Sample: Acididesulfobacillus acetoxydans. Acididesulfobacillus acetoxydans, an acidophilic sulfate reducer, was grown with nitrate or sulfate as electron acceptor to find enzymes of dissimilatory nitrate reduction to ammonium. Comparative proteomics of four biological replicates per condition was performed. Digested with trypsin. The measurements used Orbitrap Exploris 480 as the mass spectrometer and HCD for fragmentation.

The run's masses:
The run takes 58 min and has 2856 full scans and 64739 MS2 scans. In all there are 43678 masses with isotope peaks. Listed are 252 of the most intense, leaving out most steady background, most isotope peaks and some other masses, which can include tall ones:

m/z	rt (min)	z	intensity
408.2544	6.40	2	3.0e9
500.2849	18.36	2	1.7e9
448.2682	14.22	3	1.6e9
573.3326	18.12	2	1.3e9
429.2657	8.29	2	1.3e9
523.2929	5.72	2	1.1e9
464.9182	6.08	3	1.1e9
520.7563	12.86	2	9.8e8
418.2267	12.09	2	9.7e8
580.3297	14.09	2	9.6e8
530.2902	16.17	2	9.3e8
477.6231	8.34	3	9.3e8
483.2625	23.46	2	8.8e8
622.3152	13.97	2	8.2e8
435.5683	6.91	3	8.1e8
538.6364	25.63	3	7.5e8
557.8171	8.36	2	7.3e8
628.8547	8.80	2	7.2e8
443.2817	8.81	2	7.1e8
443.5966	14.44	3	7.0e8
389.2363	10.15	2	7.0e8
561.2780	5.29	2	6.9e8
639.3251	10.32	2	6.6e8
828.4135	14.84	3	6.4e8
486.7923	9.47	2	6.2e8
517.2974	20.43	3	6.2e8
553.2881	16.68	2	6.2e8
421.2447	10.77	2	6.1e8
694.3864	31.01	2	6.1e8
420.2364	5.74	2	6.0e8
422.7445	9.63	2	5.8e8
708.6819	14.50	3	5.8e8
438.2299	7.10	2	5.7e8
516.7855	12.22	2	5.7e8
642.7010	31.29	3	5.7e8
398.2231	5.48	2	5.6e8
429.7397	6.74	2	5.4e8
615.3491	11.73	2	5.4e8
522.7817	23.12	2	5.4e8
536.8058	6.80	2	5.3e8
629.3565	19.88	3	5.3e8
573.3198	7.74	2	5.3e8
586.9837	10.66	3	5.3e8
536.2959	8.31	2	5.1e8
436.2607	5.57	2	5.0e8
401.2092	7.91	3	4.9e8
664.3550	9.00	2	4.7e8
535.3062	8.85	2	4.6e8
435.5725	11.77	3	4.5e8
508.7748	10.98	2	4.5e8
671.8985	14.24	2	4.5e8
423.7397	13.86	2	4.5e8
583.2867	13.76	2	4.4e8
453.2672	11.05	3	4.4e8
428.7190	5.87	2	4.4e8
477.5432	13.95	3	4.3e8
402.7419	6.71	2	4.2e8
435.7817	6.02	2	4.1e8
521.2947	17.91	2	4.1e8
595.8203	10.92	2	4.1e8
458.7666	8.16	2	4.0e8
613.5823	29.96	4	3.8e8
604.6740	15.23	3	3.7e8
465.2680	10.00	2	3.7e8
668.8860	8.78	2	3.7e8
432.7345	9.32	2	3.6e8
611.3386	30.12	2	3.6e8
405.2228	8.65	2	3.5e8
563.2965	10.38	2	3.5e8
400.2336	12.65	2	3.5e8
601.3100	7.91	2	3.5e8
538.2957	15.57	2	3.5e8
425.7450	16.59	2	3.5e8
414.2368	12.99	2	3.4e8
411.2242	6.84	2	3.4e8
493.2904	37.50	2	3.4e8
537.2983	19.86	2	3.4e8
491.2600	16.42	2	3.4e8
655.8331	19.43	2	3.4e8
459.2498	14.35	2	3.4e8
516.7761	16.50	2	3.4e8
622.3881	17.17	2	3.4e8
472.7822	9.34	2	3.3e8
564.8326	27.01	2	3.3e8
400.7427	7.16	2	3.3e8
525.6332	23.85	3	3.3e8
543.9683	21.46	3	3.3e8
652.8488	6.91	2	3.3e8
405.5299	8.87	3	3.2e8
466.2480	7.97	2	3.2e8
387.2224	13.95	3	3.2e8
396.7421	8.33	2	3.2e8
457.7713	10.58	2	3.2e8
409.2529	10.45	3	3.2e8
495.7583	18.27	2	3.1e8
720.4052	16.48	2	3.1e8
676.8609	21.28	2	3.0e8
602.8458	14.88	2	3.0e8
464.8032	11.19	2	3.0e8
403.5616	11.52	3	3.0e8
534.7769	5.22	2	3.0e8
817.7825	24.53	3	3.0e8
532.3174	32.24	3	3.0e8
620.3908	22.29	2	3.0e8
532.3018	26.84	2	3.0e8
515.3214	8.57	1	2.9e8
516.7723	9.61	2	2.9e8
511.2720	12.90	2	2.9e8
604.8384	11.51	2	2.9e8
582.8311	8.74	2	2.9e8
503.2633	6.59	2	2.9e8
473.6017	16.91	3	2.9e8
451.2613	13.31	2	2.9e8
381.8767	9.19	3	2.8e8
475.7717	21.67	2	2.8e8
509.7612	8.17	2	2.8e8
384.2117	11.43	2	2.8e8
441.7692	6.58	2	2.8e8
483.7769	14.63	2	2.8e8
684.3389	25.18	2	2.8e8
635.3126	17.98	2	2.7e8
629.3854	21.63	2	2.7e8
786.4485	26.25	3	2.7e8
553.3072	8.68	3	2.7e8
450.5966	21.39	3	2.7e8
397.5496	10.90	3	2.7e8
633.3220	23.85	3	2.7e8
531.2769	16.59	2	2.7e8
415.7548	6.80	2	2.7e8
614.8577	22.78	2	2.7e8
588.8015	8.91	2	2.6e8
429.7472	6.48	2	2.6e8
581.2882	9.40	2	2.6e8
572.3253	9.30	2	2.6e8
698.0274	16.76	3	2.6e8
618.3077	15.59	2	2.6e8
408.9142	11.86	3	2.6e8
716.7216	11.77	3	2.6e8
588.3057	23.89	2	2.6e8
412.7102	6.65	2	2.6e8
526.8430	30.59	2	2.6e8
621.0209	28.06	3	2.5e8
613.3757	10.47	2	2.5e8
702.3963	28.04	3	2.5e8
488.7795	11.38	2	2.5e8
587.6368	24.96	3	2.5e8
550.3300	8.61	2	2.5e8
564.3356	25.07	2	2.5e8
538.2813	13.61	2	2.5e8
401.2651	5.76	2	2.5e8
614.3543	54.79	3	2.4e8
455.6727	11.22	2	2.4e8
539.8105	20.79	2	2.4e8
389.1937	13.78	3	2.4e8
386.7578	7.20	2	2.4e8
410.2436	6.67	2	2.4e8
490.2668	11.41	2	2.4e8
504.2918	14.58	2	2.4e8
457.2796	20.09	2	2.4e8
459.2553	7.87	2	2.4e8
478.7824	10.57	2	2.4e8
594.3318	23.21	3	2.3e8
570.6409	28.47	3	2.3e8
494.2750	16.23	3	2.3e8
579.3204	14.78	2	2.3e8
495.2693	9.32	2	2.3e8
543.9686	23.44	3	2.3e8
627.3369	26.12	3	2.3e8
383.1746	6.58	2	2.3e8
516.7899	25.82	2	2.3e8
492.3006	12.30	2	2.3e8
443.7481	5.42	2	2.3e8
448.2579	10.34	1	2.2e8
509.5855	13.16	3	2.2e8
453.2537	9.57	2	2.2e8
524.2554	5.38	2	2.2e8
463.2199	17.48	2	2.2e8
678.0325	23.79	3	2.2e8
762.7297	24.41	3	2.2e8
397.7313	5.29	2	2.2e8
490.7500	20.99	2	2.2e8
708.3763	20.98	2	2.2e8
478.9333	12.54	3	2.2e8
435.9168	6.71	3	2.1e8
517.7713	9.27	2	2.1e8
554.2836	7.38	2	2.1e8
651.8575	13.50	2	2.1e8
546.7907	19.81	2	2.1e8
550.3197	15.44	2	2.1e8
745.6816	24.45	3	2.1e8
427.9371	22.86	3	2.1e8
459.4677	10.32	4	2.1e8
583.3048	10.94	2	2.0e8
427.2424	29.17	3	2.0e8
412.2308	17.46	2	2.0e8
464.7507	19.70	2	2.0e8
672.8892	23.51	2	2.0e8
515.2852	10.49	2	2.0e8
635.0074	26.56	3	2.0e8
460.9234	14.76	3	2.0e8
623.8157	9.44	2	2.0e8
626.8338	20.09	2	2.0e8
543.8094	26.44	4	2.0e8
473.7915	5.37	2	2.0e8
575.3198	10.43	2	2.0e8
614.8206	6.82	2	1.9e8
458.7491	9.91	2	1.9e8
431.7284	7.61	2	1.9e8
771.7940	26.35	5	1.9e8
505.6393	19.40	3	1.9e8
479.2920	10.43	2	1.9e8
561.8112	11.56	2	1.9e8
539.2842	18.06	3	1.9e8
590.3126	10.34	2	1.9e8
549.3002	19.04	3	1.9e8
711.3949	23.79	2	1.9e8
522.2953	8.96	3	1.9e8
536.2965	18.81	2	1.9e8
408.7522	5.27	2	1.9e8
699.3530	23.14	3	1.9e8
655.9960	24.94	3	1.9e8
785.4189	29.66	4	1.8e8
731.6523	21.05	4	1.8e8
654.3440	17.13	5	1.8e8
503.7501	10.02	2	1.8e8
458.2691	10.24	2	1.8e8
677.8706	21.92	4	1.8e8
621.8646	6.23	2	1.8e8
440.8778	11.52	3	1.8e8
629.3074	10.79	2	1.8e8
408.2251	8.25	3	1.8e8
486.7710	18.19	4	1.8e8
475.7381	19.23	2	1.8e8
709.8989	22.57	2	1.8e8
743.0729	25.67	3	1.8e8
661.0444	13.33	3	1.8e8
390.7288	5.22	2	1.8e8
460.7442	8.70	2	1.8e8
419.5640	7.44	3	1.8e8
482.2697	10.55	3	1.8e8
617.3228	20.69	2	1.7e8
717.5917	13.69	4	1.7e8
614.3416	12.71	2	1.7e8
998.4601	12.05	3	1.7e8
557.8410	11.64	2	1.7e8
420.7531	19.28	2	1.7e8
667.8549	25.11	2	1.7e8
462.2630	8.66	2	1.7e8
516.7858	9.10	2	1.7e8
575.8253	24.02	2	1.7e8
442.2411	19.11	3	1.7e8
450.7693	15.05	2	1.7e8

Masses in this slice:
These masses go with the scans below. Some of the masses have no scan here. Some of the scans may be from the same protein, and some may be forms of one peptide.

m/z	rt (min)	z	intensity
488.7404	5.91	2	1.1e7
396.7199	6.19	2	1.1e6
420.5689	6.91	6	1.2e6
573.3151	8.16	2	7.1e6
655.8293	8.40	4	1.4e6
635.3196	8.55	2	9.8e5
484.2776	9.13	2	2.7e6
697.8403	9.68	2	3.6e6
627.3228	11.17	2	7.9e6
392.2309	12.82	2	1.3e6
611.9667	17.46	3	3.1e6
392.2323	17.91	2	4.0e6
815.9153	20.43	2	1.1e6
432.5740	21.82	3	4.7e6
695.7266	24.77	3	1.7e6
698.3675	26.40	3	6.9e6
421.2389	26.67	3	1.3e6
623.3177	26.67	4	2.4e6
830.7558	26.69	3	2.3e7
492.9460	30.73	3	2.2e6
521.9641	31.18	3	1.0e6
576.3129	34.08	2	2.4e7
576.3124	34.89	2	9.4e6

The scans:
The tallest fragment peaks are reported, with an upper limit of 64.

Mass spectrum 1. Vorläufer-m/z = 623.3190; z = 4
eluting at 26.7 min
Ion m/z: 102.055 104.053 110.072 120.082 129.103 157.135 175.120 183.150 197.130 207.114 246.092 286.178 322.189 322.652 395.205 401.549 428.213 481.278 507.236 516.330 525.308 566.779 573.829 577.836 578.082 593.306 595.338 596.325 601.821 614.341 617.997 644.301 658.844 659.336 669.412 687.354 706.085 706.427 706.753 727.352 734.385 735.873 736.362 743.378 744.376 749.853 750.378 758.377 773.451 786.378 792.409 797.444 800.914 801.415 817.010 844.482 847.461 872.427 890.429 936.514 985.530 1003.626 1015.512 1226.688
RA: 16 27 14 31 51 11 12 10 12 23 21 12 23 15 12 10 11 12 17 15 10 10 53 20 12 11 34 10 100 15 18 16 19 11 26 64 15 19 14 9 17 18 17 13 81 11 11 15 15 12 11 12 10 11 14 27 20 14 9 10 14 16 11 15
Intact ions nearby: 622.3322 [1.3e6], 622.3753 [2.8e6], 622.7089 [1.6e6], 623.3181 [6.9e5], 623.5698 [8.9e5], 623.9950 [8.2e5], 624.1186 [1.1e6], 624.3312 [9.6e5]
Assignments: 175.120 is y1 | 322.189 is y2 | 601.821 is y10++ | 401.549 is y10+++ | 658.844 is y11++ | 687.354 is y12++ | 744.376 is y13++ | 800.914 is y14++ | 890.429 is b7 | 593.306 is y10-NH3++ | 792.409 is y14-NH3++ | 481.278 is b4-H2O | 743.378 is b6-H2O | 872.427 is b7-H2O | 102.055 is a1 | 428.213 is internal-LNEA | 120.082 is immonium F | 801.415 is y14++ M+1
Rank 1: EQKIFDELNGNPARLNEAEFR [fairly confident, 90%]
Source protein: 4Fe-4S ferredoxin-type, iron-sulphur binding domain protein (DEACI_4124, A0A8S0X1U4)
Further peaks fit a co-eluting peptide: GLLERIDTSVAAHSGMGR/3 at m/z 624.00, with 507.236 is y5 | 644.301 is y6 | 786.378 is y8 | 1226.688 is b12

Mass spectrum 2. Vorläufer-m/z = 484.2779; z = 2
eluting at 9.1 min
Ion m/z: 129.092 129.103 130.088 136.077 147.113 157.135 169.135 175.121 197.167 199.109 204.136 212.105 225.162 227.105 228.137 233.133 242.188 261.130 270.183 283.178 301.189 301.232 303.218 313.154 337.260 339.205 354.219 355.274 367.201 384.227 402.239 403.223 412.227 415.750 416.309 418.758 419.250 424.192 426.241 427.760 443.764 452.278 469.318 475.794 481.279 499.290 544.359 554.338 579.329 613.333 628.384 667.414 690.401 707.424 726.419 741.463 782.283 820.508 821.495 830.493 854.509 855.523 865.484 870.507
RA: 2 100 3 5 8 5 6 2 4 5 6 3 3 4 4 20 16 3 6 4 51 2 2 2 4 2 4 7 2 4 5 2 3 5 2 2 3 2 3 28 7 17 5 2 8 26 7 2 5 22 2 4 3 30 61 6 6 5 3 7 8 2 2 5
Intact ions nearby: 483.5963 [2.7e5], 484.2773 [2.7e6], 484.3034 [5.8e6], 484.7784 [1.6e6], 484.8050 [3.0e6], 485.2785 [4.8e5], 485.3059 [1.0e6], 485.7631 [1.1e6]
Assignments: 147.113 is y1 | 303.218 is y2 | 544.359 is y4 | 707.424 is y5 | 354.219 is y5++ | 820.508 is y6 | 261.130 is b2 | 424.192 is b3 | 129.103 is y1-H2O | 130.088 is y1-NH3 | 690.401 is y5-NH3 | 233.133 is a2 | 452.278 is parent-CH4SO++ | 136.077 is immonium Y
Rank 1: M[Oxidation]IYQIRK [confident, 98%]
Source protein: 4Fe-4S ferredoxin-type, iron-sulphur binding domain protein (DEACI_4124, A0A8S0X1U4)
Further peaks fit a co-eluting peptide: LKLNPTPGK/2 at m/z 484.30, with 204.136 is y2 | 242.188 is b2 | 301.189 is y3 | 355.274 is b3 | 402.239 is y4 | 469.318 is b4 | 499.290 is y5 | 613.333 is y6 | 667.414 is b6 | 726.419 is y7 | 821.495 is b8 | 854.509 is y8

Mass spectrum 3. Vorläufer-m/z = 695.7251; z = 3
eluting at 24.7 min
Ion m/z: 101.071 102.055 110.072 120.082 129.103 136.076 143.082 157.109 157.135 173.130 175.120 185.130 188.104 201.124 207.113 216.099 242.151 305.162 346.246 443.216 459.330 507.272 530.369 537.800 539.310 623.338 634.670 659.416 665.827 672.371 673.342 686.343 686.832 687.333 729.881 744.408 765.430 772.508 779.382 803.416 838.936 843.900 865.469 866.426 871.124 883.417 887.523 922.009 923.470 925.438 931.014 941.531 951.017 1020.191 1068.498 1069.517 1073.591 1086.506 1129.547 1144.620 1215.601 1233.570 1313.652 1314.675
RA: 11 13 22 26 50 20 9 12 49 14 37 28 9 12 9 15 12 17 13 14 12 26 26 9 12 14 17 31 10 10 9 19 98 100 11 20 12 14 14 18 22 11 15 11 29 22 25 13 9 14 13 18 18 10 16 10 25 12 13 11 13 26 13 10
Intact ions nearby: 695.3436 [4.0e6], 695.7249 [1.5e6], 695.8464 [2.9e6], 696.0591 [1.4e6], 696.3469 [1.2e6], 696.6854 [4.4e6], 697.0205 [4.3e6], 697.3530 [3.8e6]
Assignments: 346.246 is y3 | 459.330 is y4 | 530.369 is y5 | 659.416 is y6 | 887.523 is y8 | 1073.591 is y10 | 1144.620 is y11 | 765.430 is y15++ | 951.017 is y18++ | 185.130 is b2 | 443.216 is b4 | 941.531 is b9 | 1313.652 is b13 | 129.103 is y1-H2O | 201.124 is y2-NH3 | 157.135 is a2 | 242.151 is internal-VAA | 102.055 is immonium E
Rank 1: ALEELKSVAAGEDLEAIKAK [confident, 99%]
Source protein: Chaperone protein DnaK (dnaK, A0A8S0WDN3)
Further peaks fit a co-eluting peptide: RFYGVMEGQFR/2 at m/z 695.34, with 175.120 is y1 | 507.272 is y4 | 866.426 is y7 | 883.417 is b7 | 1068.498 is b9 | 1086.506 is y9 | 1233.570 is y10

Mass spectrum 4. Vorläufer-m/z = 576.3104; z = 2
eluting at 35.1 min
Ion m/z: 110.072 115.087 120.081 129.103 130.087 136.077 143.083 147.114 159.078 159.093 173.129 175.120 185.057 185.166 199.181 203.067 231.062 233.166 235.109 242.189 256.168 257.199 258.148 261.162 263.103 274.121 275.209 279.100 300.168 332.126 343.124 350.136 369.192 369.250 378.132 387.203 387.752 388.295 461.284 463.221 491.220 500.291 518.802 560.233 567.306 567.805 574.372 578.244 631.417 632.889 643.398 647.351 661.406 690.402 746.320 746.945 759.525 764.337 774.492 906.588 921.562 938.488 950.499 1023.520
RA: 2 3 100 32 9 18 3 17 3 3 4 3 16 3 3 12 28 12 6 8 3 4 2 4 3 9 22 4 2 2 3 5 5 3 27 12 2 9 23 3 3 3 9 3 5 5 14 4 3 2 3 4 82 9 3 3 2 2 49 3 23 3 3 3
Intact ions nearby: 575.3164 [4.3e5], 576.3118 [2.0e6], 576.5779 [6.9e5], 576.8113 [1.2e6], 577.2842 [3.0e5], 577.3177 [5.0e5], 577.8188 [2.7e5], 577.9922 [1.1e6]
Assignments: 147.114 is y1 | 275.209 is y2 | 388.295 is y3 | 574.372 is y4 | 661.406 is y5 | 774.492 is y6 | 387.752 is y6++ | 921.562 is y7 | 461.284 is y7++ | 518.802 is y8++ | 231.062 is b2 | 378.132 is b3 | 491.220 is b4 | 578.244 is b5 | 129.103 is y1-H2O | 130.087 is y1-NH3 | 257.199 is y2-H2O | 643.398 is y5-H2O | 560.233 is b5-H2O | 746.320 is b6-H2O | 203.067 is a2 | 350.136 is a3 | 463.221 is a4 | 567.306 is parent-H2O++ | 233.166 is internal-FL-CO | 235.109 is internal-DF-CO | 242.189 is internal-LK | 261.162 is internal-FL | 263.103 is internal-DF | 274.121 is internal-SW | 369.192 is internal-LSW-H2O | 387.203 is internal-LSW | 500.291 is internal-LSWL | 120.081 is immonium F | 159.093 is immonium W | 567.805 is parent-H2O++ M+1
Rank 1: DDFLSWLKK [confident, 99%]
Source protein: 4Fe-4S ferredoxin-type, iron-sulphur binding domain protein (DEACI_4124, A0A8S0X1U4)
Further peaks fit a co-eluting peptide: AALLYDYLDGSTLFKGTVVKK/4 at m/z 576.33, with 143.083 is b2 | 256.168 is b3 | 369.250 is b4 | 631.417 is y6 | 906.588 is y8

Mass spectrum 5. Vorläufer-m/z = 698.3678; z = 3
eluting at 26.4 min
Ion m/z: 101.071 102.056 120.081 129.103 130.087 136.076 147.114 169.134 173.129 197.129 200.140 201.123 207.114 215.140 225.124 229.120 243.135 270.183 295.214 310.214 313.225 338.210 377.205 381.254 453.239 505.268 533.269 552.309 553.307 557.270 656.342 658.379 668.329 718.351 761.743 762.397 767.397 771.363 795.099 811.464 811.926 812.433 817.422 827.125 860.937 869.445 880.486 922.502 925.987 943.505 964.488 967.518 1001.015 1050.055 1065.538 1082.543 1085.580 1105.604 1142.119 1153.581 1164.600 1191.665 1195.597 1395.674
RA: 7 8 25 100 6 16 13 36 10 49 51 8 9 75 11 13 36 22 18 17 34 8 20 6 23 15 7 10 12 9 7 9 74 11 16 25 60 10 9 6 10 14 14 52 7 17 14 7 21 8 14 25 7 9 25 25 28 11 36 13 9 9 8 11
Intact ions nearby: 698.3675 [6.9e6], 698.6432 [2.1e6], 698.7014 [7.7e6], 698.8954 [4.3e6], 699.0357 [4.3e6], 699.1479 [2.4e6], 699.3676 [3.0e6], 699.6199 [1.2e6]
Assignments: 147.114 is y1 | 377.205 is y3 | 505.268 is y4 | 668.329 is y5 | 767.397 is y6 | 880.486 is y7 | 967.518 is y8 | 1082.543 is y9 | 1153.581 is y10 | 1395.674 is y12 | 762.397 is y13++ | 811.926 is y14++ | 869.445 is y15++ | 925.987 is y16++ | 243.135 is b2 | 129.103 is y1-H2O | 130.087 is y1-NH3 | 533.269 is y9-NH3++ | 860.937 is y15-NH3++ | 225.124 is b2-H2O | 338.210 is b3-H2O | 453.239 is b4-H2O | 552.309 is b5-H2O | 922.502 is b8-H2O | 1195.597 is b11-H2O | 102.056 is a1 | 215.140 is a2 | 173.129 is internal-SL-CO | 201.123 is internal-SL | 229.120 is internal-ID | 101.071 is immonium Q | 136.076 is immonium Y | 812.433 is y14++ M+1
Rank 1: ELIDVKNQADSLVYQTEK [confident, 99%]
Source protein: Chaperone protein DnaK (dnaK, A0A8S0WDN3)
Further peaks fit a co-eluting peptide: AKIPVIAVDRPAEGPIVTFVGRDNEK/4 at m/z 698.65, with 200.140 is b2 | 313.225 is b3 | 718.351 is y6 | 817.422 is y7 | 964.488 is y8 | 1065.538 is y9 | 1164.600 is y10

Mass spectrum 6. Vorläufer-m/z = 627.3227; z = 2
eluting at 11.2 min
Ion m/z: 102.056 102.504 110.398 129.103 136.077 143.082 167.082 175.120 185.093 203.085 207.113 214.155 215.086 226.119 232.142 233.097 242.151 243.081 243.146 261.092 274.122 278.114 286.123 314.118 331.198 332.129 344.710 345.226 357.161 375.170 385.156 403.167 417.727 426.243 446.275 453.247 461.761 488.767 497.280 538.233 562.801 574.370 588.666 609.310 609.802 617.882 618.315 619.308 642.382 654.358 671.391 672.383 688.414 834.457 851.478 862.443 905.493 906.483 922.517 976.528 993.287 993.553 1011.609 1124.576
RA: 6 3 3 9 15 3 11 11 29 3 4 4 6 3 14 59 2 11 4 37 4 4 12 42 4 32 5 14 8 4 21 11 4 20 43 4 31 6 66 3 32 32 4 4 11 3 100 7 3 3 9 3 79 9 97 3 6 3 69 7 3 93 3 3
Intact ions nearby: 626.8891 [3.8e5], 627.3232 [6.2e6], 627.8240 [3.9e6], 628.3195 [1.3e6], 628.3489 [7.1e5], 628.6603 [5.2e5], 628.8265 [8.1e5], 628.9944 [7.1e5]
Assignments: 175.120 is y1 | 232.142 is y2 | 345.226 is y3 | 446.275 is y4 | 574.370 is y5 | 688.414 is y6 | 344.710 is y6++ | 851.478 is y7 | 426.243 is y7++ | 922.517 is y8 | 461.761 is y8++ | 993.553 is y9 | 497.280 is y9++ | 562.801 is y10++ | 261.092 is b2 | 332.129 is b3 | 403.167 is b4 | 671.391 is y6-NH3 | 834.457 is y7-NH3 | 417.727 is y7-NH3++ | 905.493 is y8-NH3 | 453.247 is y8-NH3++ | 976.528 is y9-NH3 | 488.767 is y9-NH3++ | 243.081 is b2-H2O | 314.118 is b3-H2O | 385.156 is b4-H2O | 102.056 is a1 | 233.097 is a2 | 375.170 is a4 | 618.315 is parent-H2O++ | 143.082 is internal-AA | 203.085 is internal-MA | 243.146 is internal-NK | 274.122 is internal-MAA | 278.114 is internal-YN | 136.077 is immonium Y
Rank 1: EMAAYNKTLGR [confident, 99%]
Source protein: Chaperone protein DnaK (dnaK, A0A8S0WDN3)

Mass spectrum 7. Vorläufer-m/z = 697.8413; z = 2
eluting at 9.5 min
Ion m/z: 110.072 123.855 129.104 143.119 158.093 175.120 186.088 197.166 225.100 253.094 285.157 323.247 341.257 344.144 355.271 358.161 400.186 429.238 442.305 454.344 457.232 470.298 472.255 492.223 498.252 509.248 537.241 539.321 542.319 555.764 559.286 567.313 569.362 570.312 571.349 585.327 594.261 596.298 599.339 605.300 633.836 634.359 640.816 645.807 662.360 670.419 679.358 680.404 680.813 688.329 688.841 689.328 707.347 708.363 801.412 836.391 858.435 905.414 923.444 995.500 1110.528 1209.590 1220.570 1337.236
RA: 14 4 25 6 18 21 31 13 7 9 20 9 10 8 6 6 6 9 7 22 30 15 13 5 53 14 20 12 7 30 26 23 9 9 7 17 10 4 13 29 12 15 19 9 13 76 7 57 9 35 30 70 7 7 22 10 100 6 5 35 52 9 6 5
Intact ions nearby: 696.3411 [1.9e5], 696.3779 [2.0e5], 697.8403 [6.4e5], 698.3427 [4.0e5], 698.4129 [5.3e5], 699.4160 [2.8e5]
Assignments: 175.120 is y1 | 472.255 is y4 | 559.286 is y5 | 688.329 is y6 | 801.412 is y7 | 858.435 is y8 | 995.500 is y9 | 498.252 is y9++ | 1110.528 is y10 | 555.764 is y10++ | 1209.590 is y11 | 605.300 is y11++ | 640.816 is y12++ | 186.088 is b2 | 285.157 is b3 | 400.186 is b4 | 537.241 is b5 | 594.261 is b6 | 707.347 is b7 | 836.391 is b8 | 1220.570 is b12 | 596.298 is y11-H2O++ | 905.414 is b9-H2O | 158.093 is a2 | 509.248 is a5 | 679.358 is a7 | 688.841 is parent-H2O++ | 689.328 is parent-NH3++ | 225.100 is internal-DH-CO | 253.094 is internal-DH | 110.072 is immonium H
Rank 1: NAVDHGIESPAER [confident, 99%]
Source protein: Chemotaxis protein CheA (DEACI_0275, A0A8S0VYF8)

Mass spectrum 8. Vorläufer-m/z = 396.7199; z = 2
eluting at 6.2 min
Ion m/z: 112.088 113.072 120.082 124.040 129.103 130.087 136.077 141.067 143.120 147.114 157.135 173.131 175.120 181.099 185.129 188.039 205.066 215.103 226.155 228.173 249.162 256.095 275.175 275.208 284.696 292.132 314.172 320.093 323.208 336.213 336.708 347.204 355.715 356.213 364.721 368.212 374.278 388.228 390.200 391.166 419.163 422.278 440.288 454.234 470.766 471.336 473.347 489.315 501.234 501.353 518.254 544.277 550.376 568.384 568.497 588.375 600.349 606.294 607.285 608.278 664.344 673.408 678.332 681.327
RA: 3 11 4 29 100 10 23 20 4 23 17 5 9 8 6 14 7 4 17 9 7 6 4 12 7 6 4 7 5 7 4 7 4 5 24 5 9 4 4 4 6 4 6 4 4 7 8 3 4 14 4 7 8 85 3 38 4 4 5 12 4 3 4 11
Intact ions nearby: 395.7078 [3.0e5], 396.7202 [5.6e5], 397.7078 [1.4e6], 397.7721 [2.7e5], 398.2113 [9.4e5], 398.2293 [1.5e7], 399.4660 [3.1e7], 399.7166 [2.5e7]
Assignments: 147.114 is y1 | 275.208 is y2 | 374.278 is y3 | 473.347 is y4 | 588.375 is y5 | 368.212 is y6++ | 205.066 is b2 | 320.093 is b3 | 419.163 is b4 | 129.103 is y1-H2O | 130.087 is y1-NH3 | 336.213 is y6-CH4SO++ | 141.067 is b2-CH4SO | 256.095 is b3-CH4SO | 454.234 is b5-CH4SO | 391.166 is a4 | 364.721 is parent-CH4SO++
Rank 1: GM[Oxidation]DVVKK [confident, 99%]
Source protein: Chemotaxis protein CheA (DEACI_0275, A0A8S0VYF8)

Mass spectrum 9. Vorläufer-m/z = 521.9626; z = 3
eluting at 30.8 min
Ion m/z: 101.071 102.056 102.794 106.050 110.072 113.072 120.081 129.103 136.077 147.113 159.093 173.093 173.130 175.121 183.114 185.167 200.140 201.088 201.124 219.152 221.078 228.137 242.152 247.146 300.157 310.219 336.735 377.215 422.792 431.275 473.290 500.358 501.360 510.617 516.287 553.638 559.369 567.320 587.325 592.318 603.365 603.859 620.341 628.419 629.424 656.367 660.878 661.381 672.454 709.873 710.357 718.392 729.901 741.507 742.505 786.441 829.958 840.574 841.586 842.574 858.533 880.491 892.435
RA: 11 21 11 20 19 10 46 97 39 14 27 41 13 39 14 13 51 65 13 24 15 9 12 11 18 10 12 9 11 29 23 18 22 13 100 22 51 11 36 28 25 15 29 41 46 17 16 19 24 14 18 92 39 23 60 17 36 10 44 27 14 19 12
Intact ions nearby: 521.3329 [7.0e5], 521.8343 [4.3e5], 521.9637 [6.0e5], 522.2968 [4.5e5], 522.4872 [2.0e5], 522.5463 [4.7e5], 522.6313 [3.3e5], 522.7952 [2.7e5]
Assignments: 175.121 is y1 | 431.275 is y3 | 559.369 is y4 | 672.454 is y5 | 336.735 is y5++ | 858.533 is y6 | 473.290 is y7++ | 603.365 is y9++ | 660.878 is y10++ | 718.392 is y11++ | 892.435 is b7 | 709.873 is y11-NH3++ | 516.287 is parent-NH3+++ | 101.071 is immonium Q | 120.081 is immonium F | 159.093 is immonium W | 661.381 is y10++ M+1
Rank 1: KDDFLSWLKKQR [confident, 99%]
Source protein: 4Fe-4S ferredoxin-type, iron-sulphur binding domain protein (DEACI_4124, A0A8S0X1U4)
Further peaks fit a co-eluting peptide: AEVLQILVR/2 at m/z 520.83, with 201.088 is b2 | 300.157 is b3 | 500.358 is y4 | 628.419 is y5 | 741.507 is y6 | 840.574 is y7

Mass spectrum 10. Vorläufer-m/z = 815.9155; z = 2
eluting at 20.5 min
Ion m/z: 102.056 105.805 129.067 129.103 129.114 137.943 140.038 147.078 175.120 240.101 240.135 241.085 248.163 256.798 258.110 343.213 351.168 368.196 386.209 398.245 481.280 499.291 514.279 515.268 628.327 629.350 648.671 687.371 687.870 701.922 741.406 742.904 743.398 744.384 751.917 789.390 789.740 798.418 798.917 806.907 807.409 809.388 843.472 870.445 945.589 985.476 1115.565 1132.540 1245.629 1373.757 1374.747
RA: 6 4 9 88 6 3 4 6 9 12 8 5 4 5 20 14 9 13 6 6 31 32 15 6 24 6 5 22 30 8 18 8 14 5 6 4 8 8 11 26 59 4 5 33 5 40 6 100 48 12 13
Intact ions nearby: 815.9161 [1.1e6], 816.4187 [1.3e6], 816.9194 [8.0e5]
Assignments: 175.120 is y1 | 343.213 is y3 | 514.279 is y5 | 628.327 is y6 | 741.406 is y7 | 870.445 is y8 | 985.476 is y9 | 1132.540 is y10 | 1245.629 is y11 | 687.371 is y12++ | 258.110 is b2 | 386.209 is b3 | 499.291 is b4 | 240.101 is b2-H2O | 241.085 is b2-NH3 | 368.196 is b3-H2O | 481.280 is b4-H2O | 102.056 is a1 | 806.907 is parent-H2O++ | 807.409 is parent-NH3++ | 129.114 is immonium R | 687.870 is y12++ M+1
Rank 1: EQKIFDELNGNPAR [confident, 99%]
Source protein: 4Fe-4S ferredoxin-type, iron-sulphur binding domain protein (DEACI_4124, A0A8S0X1U4)

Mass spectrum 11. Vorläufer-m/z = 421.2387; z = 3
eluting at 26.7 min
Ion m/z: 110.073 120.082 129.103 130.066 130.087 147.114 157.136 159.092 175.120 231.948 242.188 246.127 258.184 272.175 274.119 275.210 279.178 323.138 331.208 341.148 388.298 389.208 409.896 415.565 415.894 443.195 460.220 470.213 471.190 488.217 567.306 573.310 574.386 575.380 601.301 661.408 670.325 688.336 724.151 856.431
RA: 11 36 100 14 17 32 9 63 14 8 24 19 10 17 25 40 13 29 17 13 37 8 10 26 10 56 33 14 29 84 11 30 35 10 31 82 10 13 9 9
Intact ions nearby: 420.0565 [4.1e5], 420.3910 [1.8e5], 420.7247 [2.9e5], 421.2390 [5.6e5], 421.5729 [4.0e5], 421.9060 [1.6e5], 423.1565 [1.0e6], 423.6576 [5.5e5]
Assignments: 147.114 is y1 | 275.210 is y2 | 388.298 is y3 | 661.408 is y5 | 331.208 is y5++ | 567.306 is y9++ | 341.148 is b3 | 488.217 is b4 | 601.301 is b5 | 688.336 is b6 | 129.103 is y1-H2O | 130.087 is y1-NH3 | 258.184 is y2-NH3 | 279.178 is y4-NH3++ | 323.138 is b3-H2O | 471.190 is b4-NH3 | 670.325 is b6-H2O | 460.220 is a4 | 573.310 is a5 | 415.565 is parent-NH3+++ | 242.188 is internal-LK | 246.127 is internal-SW-CO | 274.119 is internal-SW | 120.082 is immonium F | 159.092 is immonium W
Rank 1: KD[Dehydrated]DFLSWLKK [tentative, 45%] / KDD[Dehydrated]FLSWLKK [tentative, 45%]
Source protein: 4Fe-4S ferredoxin-type, iron-sulphur binding domain protein (DEACI_4124, A0A8S0X1U4)

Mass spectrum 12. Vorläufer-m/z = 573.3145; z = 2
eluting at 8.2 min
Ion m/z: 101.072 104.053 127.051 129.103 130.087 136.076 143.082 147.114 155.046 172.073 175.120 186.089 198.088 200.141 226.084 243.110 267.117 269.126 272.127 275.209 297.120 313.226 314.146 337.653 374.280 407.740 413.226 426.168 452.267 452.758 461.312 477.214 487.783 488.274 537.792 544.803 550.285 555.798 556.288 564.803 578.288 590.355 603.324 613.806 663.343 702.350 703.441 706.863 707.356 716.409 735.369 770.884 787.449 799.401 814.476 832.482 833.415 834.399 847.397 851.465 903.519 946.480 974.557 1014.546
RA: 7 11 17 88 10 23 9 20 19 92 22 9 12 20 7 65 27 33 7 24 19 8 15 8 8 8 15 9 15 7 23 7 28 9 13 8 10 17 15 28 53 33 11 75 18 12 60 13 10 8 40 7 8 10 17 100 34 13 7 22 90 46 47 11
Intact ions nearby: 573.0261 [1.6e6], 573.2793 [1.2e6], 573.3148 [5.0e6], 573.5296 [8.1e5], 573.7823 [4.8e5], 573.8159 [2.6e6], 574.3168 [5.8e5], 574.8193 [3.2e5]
Assignments: 147.114 is y1 | 275.209 is y2 | 374.280 is y3 | 461.312 is y4 | 590.355 is y5 | 703.441 is y6 | 832.482 is y7 | 903.519 is y8 | 452.267 is y8++ | 974.557 is y9 | 487.783 is y9++ | 544.803 is y10++ | 172.073 is b2 | 243.110 is b3 | 314.146 is b4 | 129.103 is y1-H2O | 130.087 is y1-NH3 | 814.476 is y7-H2O | 407.740 is y7-H2O++ | 155.046 is b2-NH3 | 226.084 is b3-NH3 | 297.120 is b4-NH3 | 426.168 is b5-NH3 | 564.803 is parent-NH3++ | 143.082 is internal-AA | 186.089 is internal-NA | 272.127 is internal-AAE
Rank 1: GNAAELESVKK [confident, 99%]
Source protein: Chaperone protein DnaK (dnaK, A0A8S0WDN3)

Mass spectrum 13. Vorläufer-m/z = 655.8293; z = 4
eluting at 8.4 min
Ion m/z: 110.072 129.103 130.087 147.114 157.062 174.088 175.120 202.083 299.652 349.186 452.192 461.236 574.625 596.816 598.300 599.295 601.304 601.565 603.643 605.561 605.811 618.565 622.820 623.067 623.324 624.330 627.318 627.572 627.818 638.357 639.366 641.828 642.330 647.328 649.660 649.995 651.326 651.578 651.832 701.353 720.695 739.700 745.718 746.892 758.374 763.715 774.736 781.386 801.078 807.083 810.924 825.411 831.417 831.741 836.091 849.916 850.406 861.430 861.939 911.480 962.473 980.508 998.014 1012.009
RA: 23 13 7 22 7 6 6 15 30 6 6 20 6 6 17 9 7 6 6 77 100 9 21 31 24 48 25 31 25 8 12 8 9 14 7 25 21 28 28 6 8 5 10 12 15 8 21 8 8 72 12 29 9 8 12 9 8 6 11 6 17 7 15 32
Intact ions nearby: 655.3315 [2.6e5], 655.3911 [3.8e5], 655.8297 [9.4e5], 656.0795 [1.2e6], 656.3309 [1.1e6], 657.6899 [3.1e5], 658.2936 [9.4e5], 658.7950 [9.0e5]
Assignments: 147.114 is y1 | 461.236 is y5 | 598.300 is y6 | 299.652 is y6++ | 349.186 is y7++ | 825.411 is y9 | 746.892 is y16++ | 810.924 is y18++ | 861.430 is y19++ | 574.625 is y19+++ | 745.718 is y23+++ | 774.736 is y24+++ | 807.083 is y25+++ | 605.561 is y25++++ | 836.091 is y26+++ | 627.318 is y26++++ | 202.083 is b3 | 849.916 is b18++ | 599.295 is b19+++ | 962.473 is b21++ | 1012.009 is b22++ | 720.695 is b23+++ | 739.700 is b24+++ | 129.103 is y1-H2O | 130.087 is y1-NH3 | 623.324 is b7-H2O | 174.088 is a3 | 651.326 is parent-H2O++++ | 651.578 is parent-NH3++++ | 110.072 is immonium H | 605.811 is y25++++ M+1 | 627.572 is y26++++ M+1 | 627.818 is y26++++ M+2 | 651.832 is parent-NH3++++ M+1 | 861.939 is y19++ M+1
Rank 1: GGSPSVREETGAGGVRNSPAGVHGAADK [confident, 99%]
Source protein: Chemotaxis protein CheA (DEACI_0275, A0A8S0VYF8)

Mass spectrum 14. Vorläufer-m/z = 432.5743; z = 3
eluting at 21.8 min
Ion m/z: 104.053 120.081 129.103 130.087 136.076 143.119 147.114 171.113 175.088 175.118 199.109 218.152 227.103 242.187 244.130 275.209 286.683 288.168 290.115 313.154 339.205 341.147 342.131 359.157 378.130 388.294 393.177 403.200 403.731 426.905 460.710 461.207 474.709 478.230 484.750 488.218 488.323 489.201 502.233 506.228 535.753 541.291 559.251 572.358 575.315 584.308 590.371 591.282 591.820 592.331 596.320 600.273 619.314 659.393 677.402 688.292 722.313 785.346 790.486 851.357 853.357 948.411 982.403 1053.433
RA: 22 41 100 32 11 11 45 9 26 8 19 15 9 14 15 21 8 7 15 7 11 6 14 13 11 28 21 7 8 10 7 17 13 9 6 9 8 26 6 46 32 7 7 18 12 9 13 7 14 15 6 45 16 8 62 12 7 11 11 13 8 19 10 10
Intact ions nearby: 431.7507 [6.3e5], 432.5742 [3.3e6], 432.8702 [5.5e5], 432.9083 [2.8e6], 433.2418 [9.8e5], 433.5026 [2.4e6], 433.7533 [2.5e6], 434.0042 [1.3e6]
Relative to scan 4, this peptide measures about 144.09 Da heavier. The peaks in common include scan 4's y1, y2 and y3.
Assignments: 147.114 is y1 | 275.209 is y2 | 388.294 is y3 | 590.371 is y4 | 677.402 is y5 | 339.205 is y5++ | 790.486 is y6 | 584.308 is y9++ | 244.130 is b2 | 359.157 is b3 | 506.228 is b4 | 619.314 is b5 | 129.103 is y1-H2O | 130.087 is y1-NH3 | 572.358 is y4-H2O | 659.393 is y5-H2O | 227.103 is b2-NH3 | 341.147 is b3-H2O | 342.131 is b3-NH3 | 488.218 is b4-H2O | 489.201 is b4-NH3 | 478.230 is a4 | 242.187 is internal-LK | 290.115 is internal-SW[Oxidation] | 378.130 is internal-DDF | 403.200 is internal-LSW[Oxidation] | 120.081 is immonium F
Rank 1: KDDFLSW[Oxidation]LKK [fairly confident, 90%]
Source protein: 4Fe-4S ferredoxin-type, iron-sulphur binding domain protein (DEACI_4124, A0A8S0X1U4)

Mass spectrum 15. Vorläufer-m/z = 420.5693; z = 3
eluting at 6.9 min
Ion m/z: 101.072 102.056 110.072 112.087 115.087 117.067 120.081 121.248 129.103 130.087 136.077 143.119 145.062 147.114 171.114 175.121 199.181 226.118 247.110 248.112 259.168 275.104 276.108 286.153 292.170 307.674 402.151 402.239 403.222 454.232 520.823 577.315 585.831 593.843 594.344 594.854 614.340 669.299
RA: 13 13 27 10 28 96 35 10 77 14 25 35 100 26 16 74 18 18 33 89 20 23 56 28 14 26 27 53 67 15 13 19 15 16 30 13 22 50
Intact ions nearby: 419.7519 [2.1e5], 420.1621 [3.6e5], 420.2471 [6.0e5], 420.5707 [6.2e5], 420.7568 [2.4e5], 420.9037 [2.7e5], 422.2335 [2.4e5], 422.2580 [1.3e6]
Assignments: none
Rank 1: no reliable match

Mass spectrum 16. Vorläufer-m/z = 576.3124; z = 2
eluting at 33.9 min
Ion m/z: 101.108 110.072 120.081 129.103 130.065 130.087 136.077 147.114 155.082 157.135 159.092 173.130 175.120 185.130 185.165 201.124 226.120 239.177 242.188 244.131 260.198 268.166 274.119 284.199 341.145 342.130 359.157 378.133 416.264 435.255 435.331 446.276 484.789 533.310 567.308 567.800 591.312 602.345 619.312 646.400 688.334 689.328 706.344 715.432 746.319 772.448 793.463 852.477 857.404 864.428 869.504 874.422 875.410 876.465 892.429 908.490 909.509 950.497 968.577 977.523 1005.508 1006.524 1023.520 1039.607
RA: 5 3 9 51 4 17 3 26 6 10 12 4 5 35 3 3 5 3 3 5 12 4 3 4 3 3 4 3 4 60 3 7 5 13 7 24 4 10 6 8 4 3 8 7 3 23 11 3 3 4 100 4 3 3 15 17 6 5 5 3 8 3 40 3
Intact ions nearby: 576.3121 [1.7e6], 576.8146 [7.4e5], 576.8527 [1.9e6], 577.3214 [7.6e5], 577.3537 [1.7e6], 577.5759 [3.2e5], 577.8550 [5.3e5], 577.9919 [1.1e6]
Against scan 9, this peptide measures about 412.26 Da lighter. Shared peaks include scan 9's b7. Shifted by that mass: scan 9's y4 to 147.114 (y1 here), y5 to 260.198 (y2 here), y6 to 446.276 (y3 here).
Assignments: 147.114 is y1 | 260.198 is y2 | 446.276 is y3 | 533.310 is y4 | 646.400 is y5 | 793.463 is y6 | 908.490 is y7 | 1023.520 is y8 | 244.131 is b2 | 359.157 is b3 | 619.312 is b5 | 706.344 is b6 | 892.429 is b7 | 1005.508 is b8 | 129.103 is y1-H2O | 130.087 is y1-NH3 | 242.188 is y2-H2O | 226.120 is b2-H2O | 341.145 is b3-H2O | 342.130 is b3-NH3 | 688.334 is b6-H2O | 101.108 is a1 | 591.312 is a5 | 864.428 is a7 | 567.308 is parent-H2O++ | 567.800 is parent-NH3++ | 173.130 is internal-LS-CO | 201.124 is internal-LS | 274.119 is internal-SW | 378.133 is internal-DDF | 120.081 is immonium F | 159.092 is immonium W
Rank 1: KDDFLSWLK [confident, 99%]
Source protein: 4Fe-4S ferredoxin-type, iron-sulphur binding domain protein (DEACI_4124, A0A8S0X1U4)
Further peaks fit a co-eluting peptide: LAVPGLWLQR/2 at m/z 576.85, with 175.120 is y1 | 185.130 is b2 | 284.199 is b3 | 416.264 is y3 | 602.345 is y4 | 715.432 is y5 | 772.448 is y6 | 869.504 is y7 | 968.577 is y8 | 1039.607 is y9

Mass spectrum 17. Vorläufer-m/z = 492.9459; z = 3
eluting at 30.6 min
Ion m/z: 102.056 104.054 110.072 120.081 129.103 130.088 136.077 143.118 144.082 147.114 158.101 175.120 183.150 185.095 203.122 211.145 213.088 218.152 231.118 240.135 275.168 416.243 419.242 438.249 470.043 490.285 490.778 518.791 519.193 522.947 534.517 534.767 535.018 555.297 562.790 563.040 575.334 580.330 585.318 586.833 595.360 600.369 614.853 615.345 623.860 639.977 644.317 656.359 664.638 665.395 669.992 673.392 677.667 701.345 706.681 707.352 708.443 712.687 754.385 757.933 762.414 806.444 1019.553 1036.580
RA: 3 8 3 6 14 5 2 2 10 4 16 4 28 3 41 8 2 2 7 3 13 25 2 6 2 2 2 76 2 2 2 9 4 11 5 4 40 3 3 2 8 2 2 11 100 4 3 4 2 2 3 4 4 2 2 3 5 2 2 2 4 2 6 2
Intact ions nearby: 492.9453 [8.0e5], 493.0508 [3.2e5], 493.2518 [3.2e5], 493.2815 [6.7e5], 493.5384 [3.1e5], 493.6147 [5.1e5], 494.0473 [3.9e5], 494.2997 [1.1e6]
Assignments: 175.120 is y1 | 419.242 is y3 | 490.285 is y8++ | 1036.580 is y9 | 518.791 is y9++ | 623.860 is y11++ | 416.243 is y11+++ | 673.392 is y12++ | 231.118 is b2 | 615.345 is y5-NH3 | 762.414 is y6-NH3 | 1019.553 is y9-NH3 | 614.853 is y11-H2O++ | 203.122 is a2 | 183.150 is internal-PI-CO | 211.145 is internal-PI | 104.054 is immonium M | 120.081 is immonium F
Rank 1: MVPIGTVFGRFPR [confident, 98%]
Source protein: Chemotaxis protein CheA (DEACI_0275, A0A8S0VYF8)

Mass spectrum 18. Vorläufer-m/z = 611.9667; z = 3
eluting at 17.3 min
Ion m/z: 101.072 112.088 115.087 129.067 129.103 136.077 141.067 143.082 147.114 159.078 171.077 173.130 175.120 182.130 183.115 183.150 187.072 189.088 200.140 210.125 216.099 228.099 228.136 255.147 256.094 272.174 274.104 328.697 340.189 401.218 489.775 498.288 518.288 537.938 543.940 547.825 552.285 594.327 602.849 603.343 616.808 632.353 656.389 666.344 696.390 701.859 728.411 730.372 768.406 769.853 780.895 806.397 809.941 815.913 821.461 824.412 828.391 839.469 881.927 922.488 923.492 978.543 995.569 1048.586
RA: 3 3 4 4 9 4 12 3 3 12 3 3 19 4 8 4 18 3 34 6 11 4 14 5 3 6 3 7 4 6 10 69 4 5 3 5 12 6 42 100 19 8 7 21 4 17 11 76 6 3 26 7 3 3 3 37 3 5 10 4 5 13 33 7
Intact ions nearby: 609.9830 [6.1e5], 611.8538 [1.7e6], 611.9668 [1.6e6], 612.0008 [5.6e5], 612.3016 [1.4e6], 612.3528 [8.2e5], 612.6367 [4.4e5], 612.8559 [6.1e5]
Assignments: 175.120 is y1 | 272.174 is y2 | 632.353 is y5 | 552.285 is y9++ | 616.808 is y10++ | 666.344 is y11++ | 701.859 is y12++ | 730.372 is y13++ | 780.895 is y14++ | 824.412 is y15++ | 881.927 is y16++ | 187.072 is b2 | 274.104 is b3 | 255.147 is y2-NH3 | 256.094 is b3-H2O | 159.078 is a2 | 228.136 is internal-GAV | 112.088 is immonium R-NH3
Rank 1: ADSTGAVEAREDNFVPR [confident, 99%]
Source protein: Chemotaxis protein CheA (DEACI_0275, A0A8S0VYF8)

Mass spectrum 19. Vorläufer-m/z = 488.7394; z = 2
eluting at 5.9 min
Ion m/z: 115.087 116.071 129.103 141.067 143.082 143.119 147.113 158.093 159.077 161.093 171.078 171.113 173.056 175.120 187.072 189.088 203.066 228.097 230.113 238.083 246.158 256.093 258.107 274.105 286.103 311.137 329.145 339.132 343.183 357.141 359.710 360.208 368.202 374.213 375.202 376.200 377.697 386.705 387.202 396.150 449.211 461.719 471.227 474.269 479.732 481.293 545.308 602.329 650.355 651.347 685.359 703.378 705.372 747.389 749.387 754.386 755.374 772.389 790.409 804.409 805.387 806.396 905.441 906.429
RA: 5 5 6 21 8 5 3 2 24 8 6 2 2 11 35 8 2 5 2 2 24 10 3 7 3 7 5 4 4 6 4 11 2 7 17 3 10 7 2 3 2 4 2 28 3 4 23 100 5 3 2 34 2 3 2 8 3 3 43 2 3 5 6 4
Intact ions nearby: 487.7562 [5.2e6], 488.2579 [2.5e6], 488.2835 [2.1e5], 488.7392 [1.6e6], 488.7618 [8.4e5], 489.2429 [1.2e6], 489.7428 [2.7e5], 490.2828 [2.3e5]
Compared with scan 18, the neutral mass is about 857.41 Da lighter. Shared peaks include scan 18's b2, b3 and y1.
Assignments: 175.120 is y1 | 246.158 is y2 | 375.202 is y3 | 474.269 is y4 | 545.308 is y5 | 602.329 is y6 | 703.378 is y7 | 790.409 is y8 | 905.441 is y9 | 187.072 is b2 | 274.105 is b3 | 158.093 is y1-NH3 | 386.705 is y8-H2O++ | 256.093 is b3-H2O | 357.141 is b4-H2O | 159.077 is a2 | 479.732 is parent-H2O++ | 143.119 is internal-AV-CO | 161.093 is internal-ST-CO | 171.078 is internal-ST-H2O | 171.113 is internal-AV | 189.088 is internal-ST | 203.066 is internal-DS | 230.113 is internal-TGA
Rank 1: ADSTGAVEAR [confident, 99%]
Source protein: Chemotaxis protein CheA (DEACI_0275, A0A8S0VYF8)

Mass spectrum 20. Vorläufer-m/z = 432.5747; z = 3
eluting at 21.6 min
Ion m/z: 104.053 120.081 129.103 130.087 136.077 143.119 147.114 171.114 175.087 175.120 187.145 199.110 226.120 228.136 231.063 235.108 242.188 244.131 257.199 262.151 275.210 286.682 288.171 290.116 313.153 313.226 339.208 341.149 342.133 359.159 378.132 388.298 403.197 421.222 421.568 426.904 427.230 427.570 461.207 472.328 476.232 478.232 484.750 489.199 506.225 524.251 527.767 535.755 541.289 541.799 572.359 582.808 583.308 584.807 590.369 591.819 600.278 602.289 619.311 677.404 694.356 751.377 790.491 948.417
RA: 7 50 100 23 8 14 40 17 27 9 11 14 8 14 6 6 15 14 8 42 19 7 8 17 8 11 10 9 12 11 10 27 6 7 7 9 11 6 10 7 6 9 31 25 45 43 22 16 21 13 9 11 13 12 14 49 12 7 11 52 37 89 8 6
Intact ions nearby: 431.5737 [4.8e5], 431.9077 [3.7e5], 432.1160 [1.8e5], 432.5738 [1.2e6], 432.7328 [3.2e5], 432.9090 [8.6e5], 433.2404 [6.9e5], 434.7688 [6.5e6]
Same precursor as scan 14 and at about the same time. Shared peaks include scan 14's b5, y1, y2, y3, y4, y5, y5++ and y6.
Assignments: 147.114 is y1 | 275.210 is y2 | 388.298 is y3 | 590.369 is y4 | 677.404 is y5 | 339.208 is y5++ | 790.491 is y6 | 244.131 is b2 | 359.159 is b3 | 506.225 is b4 | 619.311 is b5 | 129.103 is y1-H2O | 130.087 is y1-NH3 | 257.199 is y2-H2O | 572.359 is y4-H2O | 226.120 is b2-H2O | 341.149 is b3-H2O | 342.133 is b3-NH3 | 489.199 is b4-NH3 | 602.289 is b5-NH3 | 478.232 is a4 | 426.904 is parent-NH3+++ | 378.132 is internal-DDF | 120.081 is immonium F
Rank 1: KDDFLSW[Oxidation]LKK [fairly confident, 90%]
Source protein: 4Fe-4S ferredoxin-type, iron-sulphur binding domain protein (DEACI_4124, A0A8S0X1U4)

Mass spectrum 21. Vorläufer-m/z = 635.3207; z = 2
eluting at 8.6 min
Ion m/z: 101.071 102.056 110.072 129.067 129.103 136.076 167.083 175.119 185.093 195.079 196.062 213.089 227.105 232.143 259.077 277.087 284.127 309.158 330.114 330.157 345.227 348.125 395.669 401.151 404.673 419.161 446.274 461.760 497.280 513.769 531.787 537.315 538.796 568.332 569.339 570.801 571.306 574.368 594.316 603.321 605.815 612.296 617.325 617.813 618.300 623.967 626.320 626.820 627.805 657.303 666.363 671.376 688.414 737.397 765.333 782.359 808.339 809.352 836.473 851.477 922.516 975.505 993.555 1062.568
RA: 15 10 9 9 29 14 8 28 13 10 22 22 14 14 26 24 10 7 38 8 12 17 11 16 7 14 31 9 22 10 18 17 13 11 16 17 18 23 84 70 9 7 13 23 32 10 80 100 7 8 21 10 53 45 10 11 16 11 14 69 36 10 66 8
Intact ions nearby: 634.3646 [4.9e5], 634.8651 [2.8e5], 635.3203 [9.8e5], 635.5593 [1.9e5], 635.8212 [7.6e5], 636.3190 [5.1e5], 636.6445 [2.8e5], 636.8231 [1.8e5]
Compared with scan 6, the neutral mass is about 16.00 Da heavier. Shared peaks include scan 6's y4, y5, y6, y7, y8, y8++, y9 and y9++. Shifted by that mass, divided by the ion's charge: that scan's b2 to 277.087, b3 to 348.125, b4 to 419.161, y10++ to 570.801.
Assignments: 175.119 is y1 | 232.143 is y2 | 345.227 is y3 | 446.274 is y4 | 574.368 is y5 | 688.414 is y6 | 851.477 is y7 | 922.516 is y8 | 461.760 is y8++ | 993.555 is y9 | 497.280 is y9++ | 570.801 is y10++ | 277.087 is b2 | 348.125 is b3 | 419.161 is b4 | 671.376 is y6-NH3 | 538.796 is y10-CH4SO++ | 213.089 is b2-CH4SO | 259.077 is b2-H2O | 284.127 is b3-CH4SO | 330.114 is b3-H2O | 401.151 is b4-H2O | 102.056 is a1 | 603.321 is parent-CH4SO++ | 626.320 is parent-H2O++ | 136.076 is immonium Y | 571.306 is y10++ M+1 | 626.820 is parent-H2O++ M+1
Rank 1: EM[Oxidation]AAYNKTLGR [confident, 99%]
Source protein: Chaperone protein DnaK (dnaK, A0A8S0WDN3)

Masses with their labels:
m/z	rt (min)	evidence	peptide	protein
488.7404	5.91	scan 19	ADSTGAVEAR	Chemotaxis protein CheA (A0A8S0VYF8)
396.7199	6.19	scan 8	GM[Oxidation]DVVKK	Chemotaxis protein CheA (A0A8S0VYF8)
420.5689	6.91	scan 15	unlabelled	-
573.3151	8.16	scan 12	GNAAELESVKK	dnaK
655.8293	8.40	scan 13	GGSPSVREETGAGGVRNSPAGVHGAADK	Chemotaxis protein CheA (A0A8S0VYF8)
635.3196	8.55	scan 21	EM[Oxidation]AAYNKTLGR	dnaK
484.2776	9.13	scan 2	M[Oxidation]IYQIRK	4Fe-4S ferredoxin-type, iron-sulphur binding domain protein (A0A8S0X1U4)
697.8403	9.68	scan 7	NAVDHGIESPAER	Chemotaxis protein CheA (A0A8S0VYF8)
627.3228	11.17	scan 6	EMAAYNKTLGR	dnaK
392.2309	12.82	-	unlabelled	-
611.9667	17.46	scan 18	ADSTGAVEAREDNFVPR	Chemotaxis protein CheA (A0A8S0VYF8)
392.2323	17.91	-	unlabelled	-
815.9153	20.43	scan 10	EQKIFDELNGNPAR	4Fe-4S ferredoxin-type, iron-sulphur binding domain protein (A0A8S0X1U4)
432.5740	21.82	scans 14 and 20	KDDFLSW[Oxidation]LKK	4Fe-4S ferredoxin-type, iron-sulphur binding domain protein (A0A8S0X1U4)
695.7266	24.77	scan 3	ALEELKSVAAGEDLEAIKAK	dnaK
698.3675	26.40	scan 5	ELIDVKNQADSLVYQTEK	dnaK
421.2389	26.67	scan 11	KD[Dehydrated]DFLSWLKK (site uncertain)	4Fe-4S ferredoxin-type, iron-sulphur binding domain protein (A0A8S0X1U4)
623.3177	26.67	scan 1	EQKIFDELNGNPARLNEAEFR	4Fe-4S ferredoxin-type, iron-sulphur binding domain protein (A0A8S0X1U4)
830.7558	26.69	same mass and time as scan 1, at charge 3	EQKIFDELNGNPARLNEAEFR	4Fe-4S ferredoxin-type, iron-sulphur binding domain protein (A0A8S0X1U4)
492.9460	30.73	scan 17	MVPIGTVFGRFPR	Chemotaxis protein CheA (A0A8S0VYF8)
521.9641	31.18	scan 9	KDDFLSWLKKQR	4Fe-4S ferredoxin-type, iron-sulphur binding domain protein (A0A8S0X1U4)
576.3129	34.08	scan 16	KDDFLSWLK	4Fe-4S ferredoxin-type, iron-sulphur binding domain protein (A0A8S0X1U4)
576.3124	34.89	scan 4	DDFLSWLKK	4Fe-4S ferredoxin-type, iron-sulphur binding domain protein (A0A8S0X1U4)

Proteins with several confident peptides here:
- Scans 1, 2, 4, 9, 10, 11, 14, 16 and 20: 7 peptides of 4Fe-4S ferredoxin-type, iron-sulphur binding domain protein (DEACI_4124, A0A8S0X1U4). These scans cover residues 1-18 and 191-211 of its 343 residues.
- Scans 3, 5, 6, 12 and 21: 4 peptides of Chaperone protein DnaK (dnaK, A0A8S0WDN3). These scans cover residues 417-427, 502-519 and 528-558 of its 615 residues.
- Scans 7, 8, 13, 17, 18 and 19: 6 peptides of Chemotaxis protein CheA (DEACI_0275, A0A8S0VYF8). These scans cover residues 136-163, 182-198, 413-425, 467-479 and 562-568 of its 735 residues.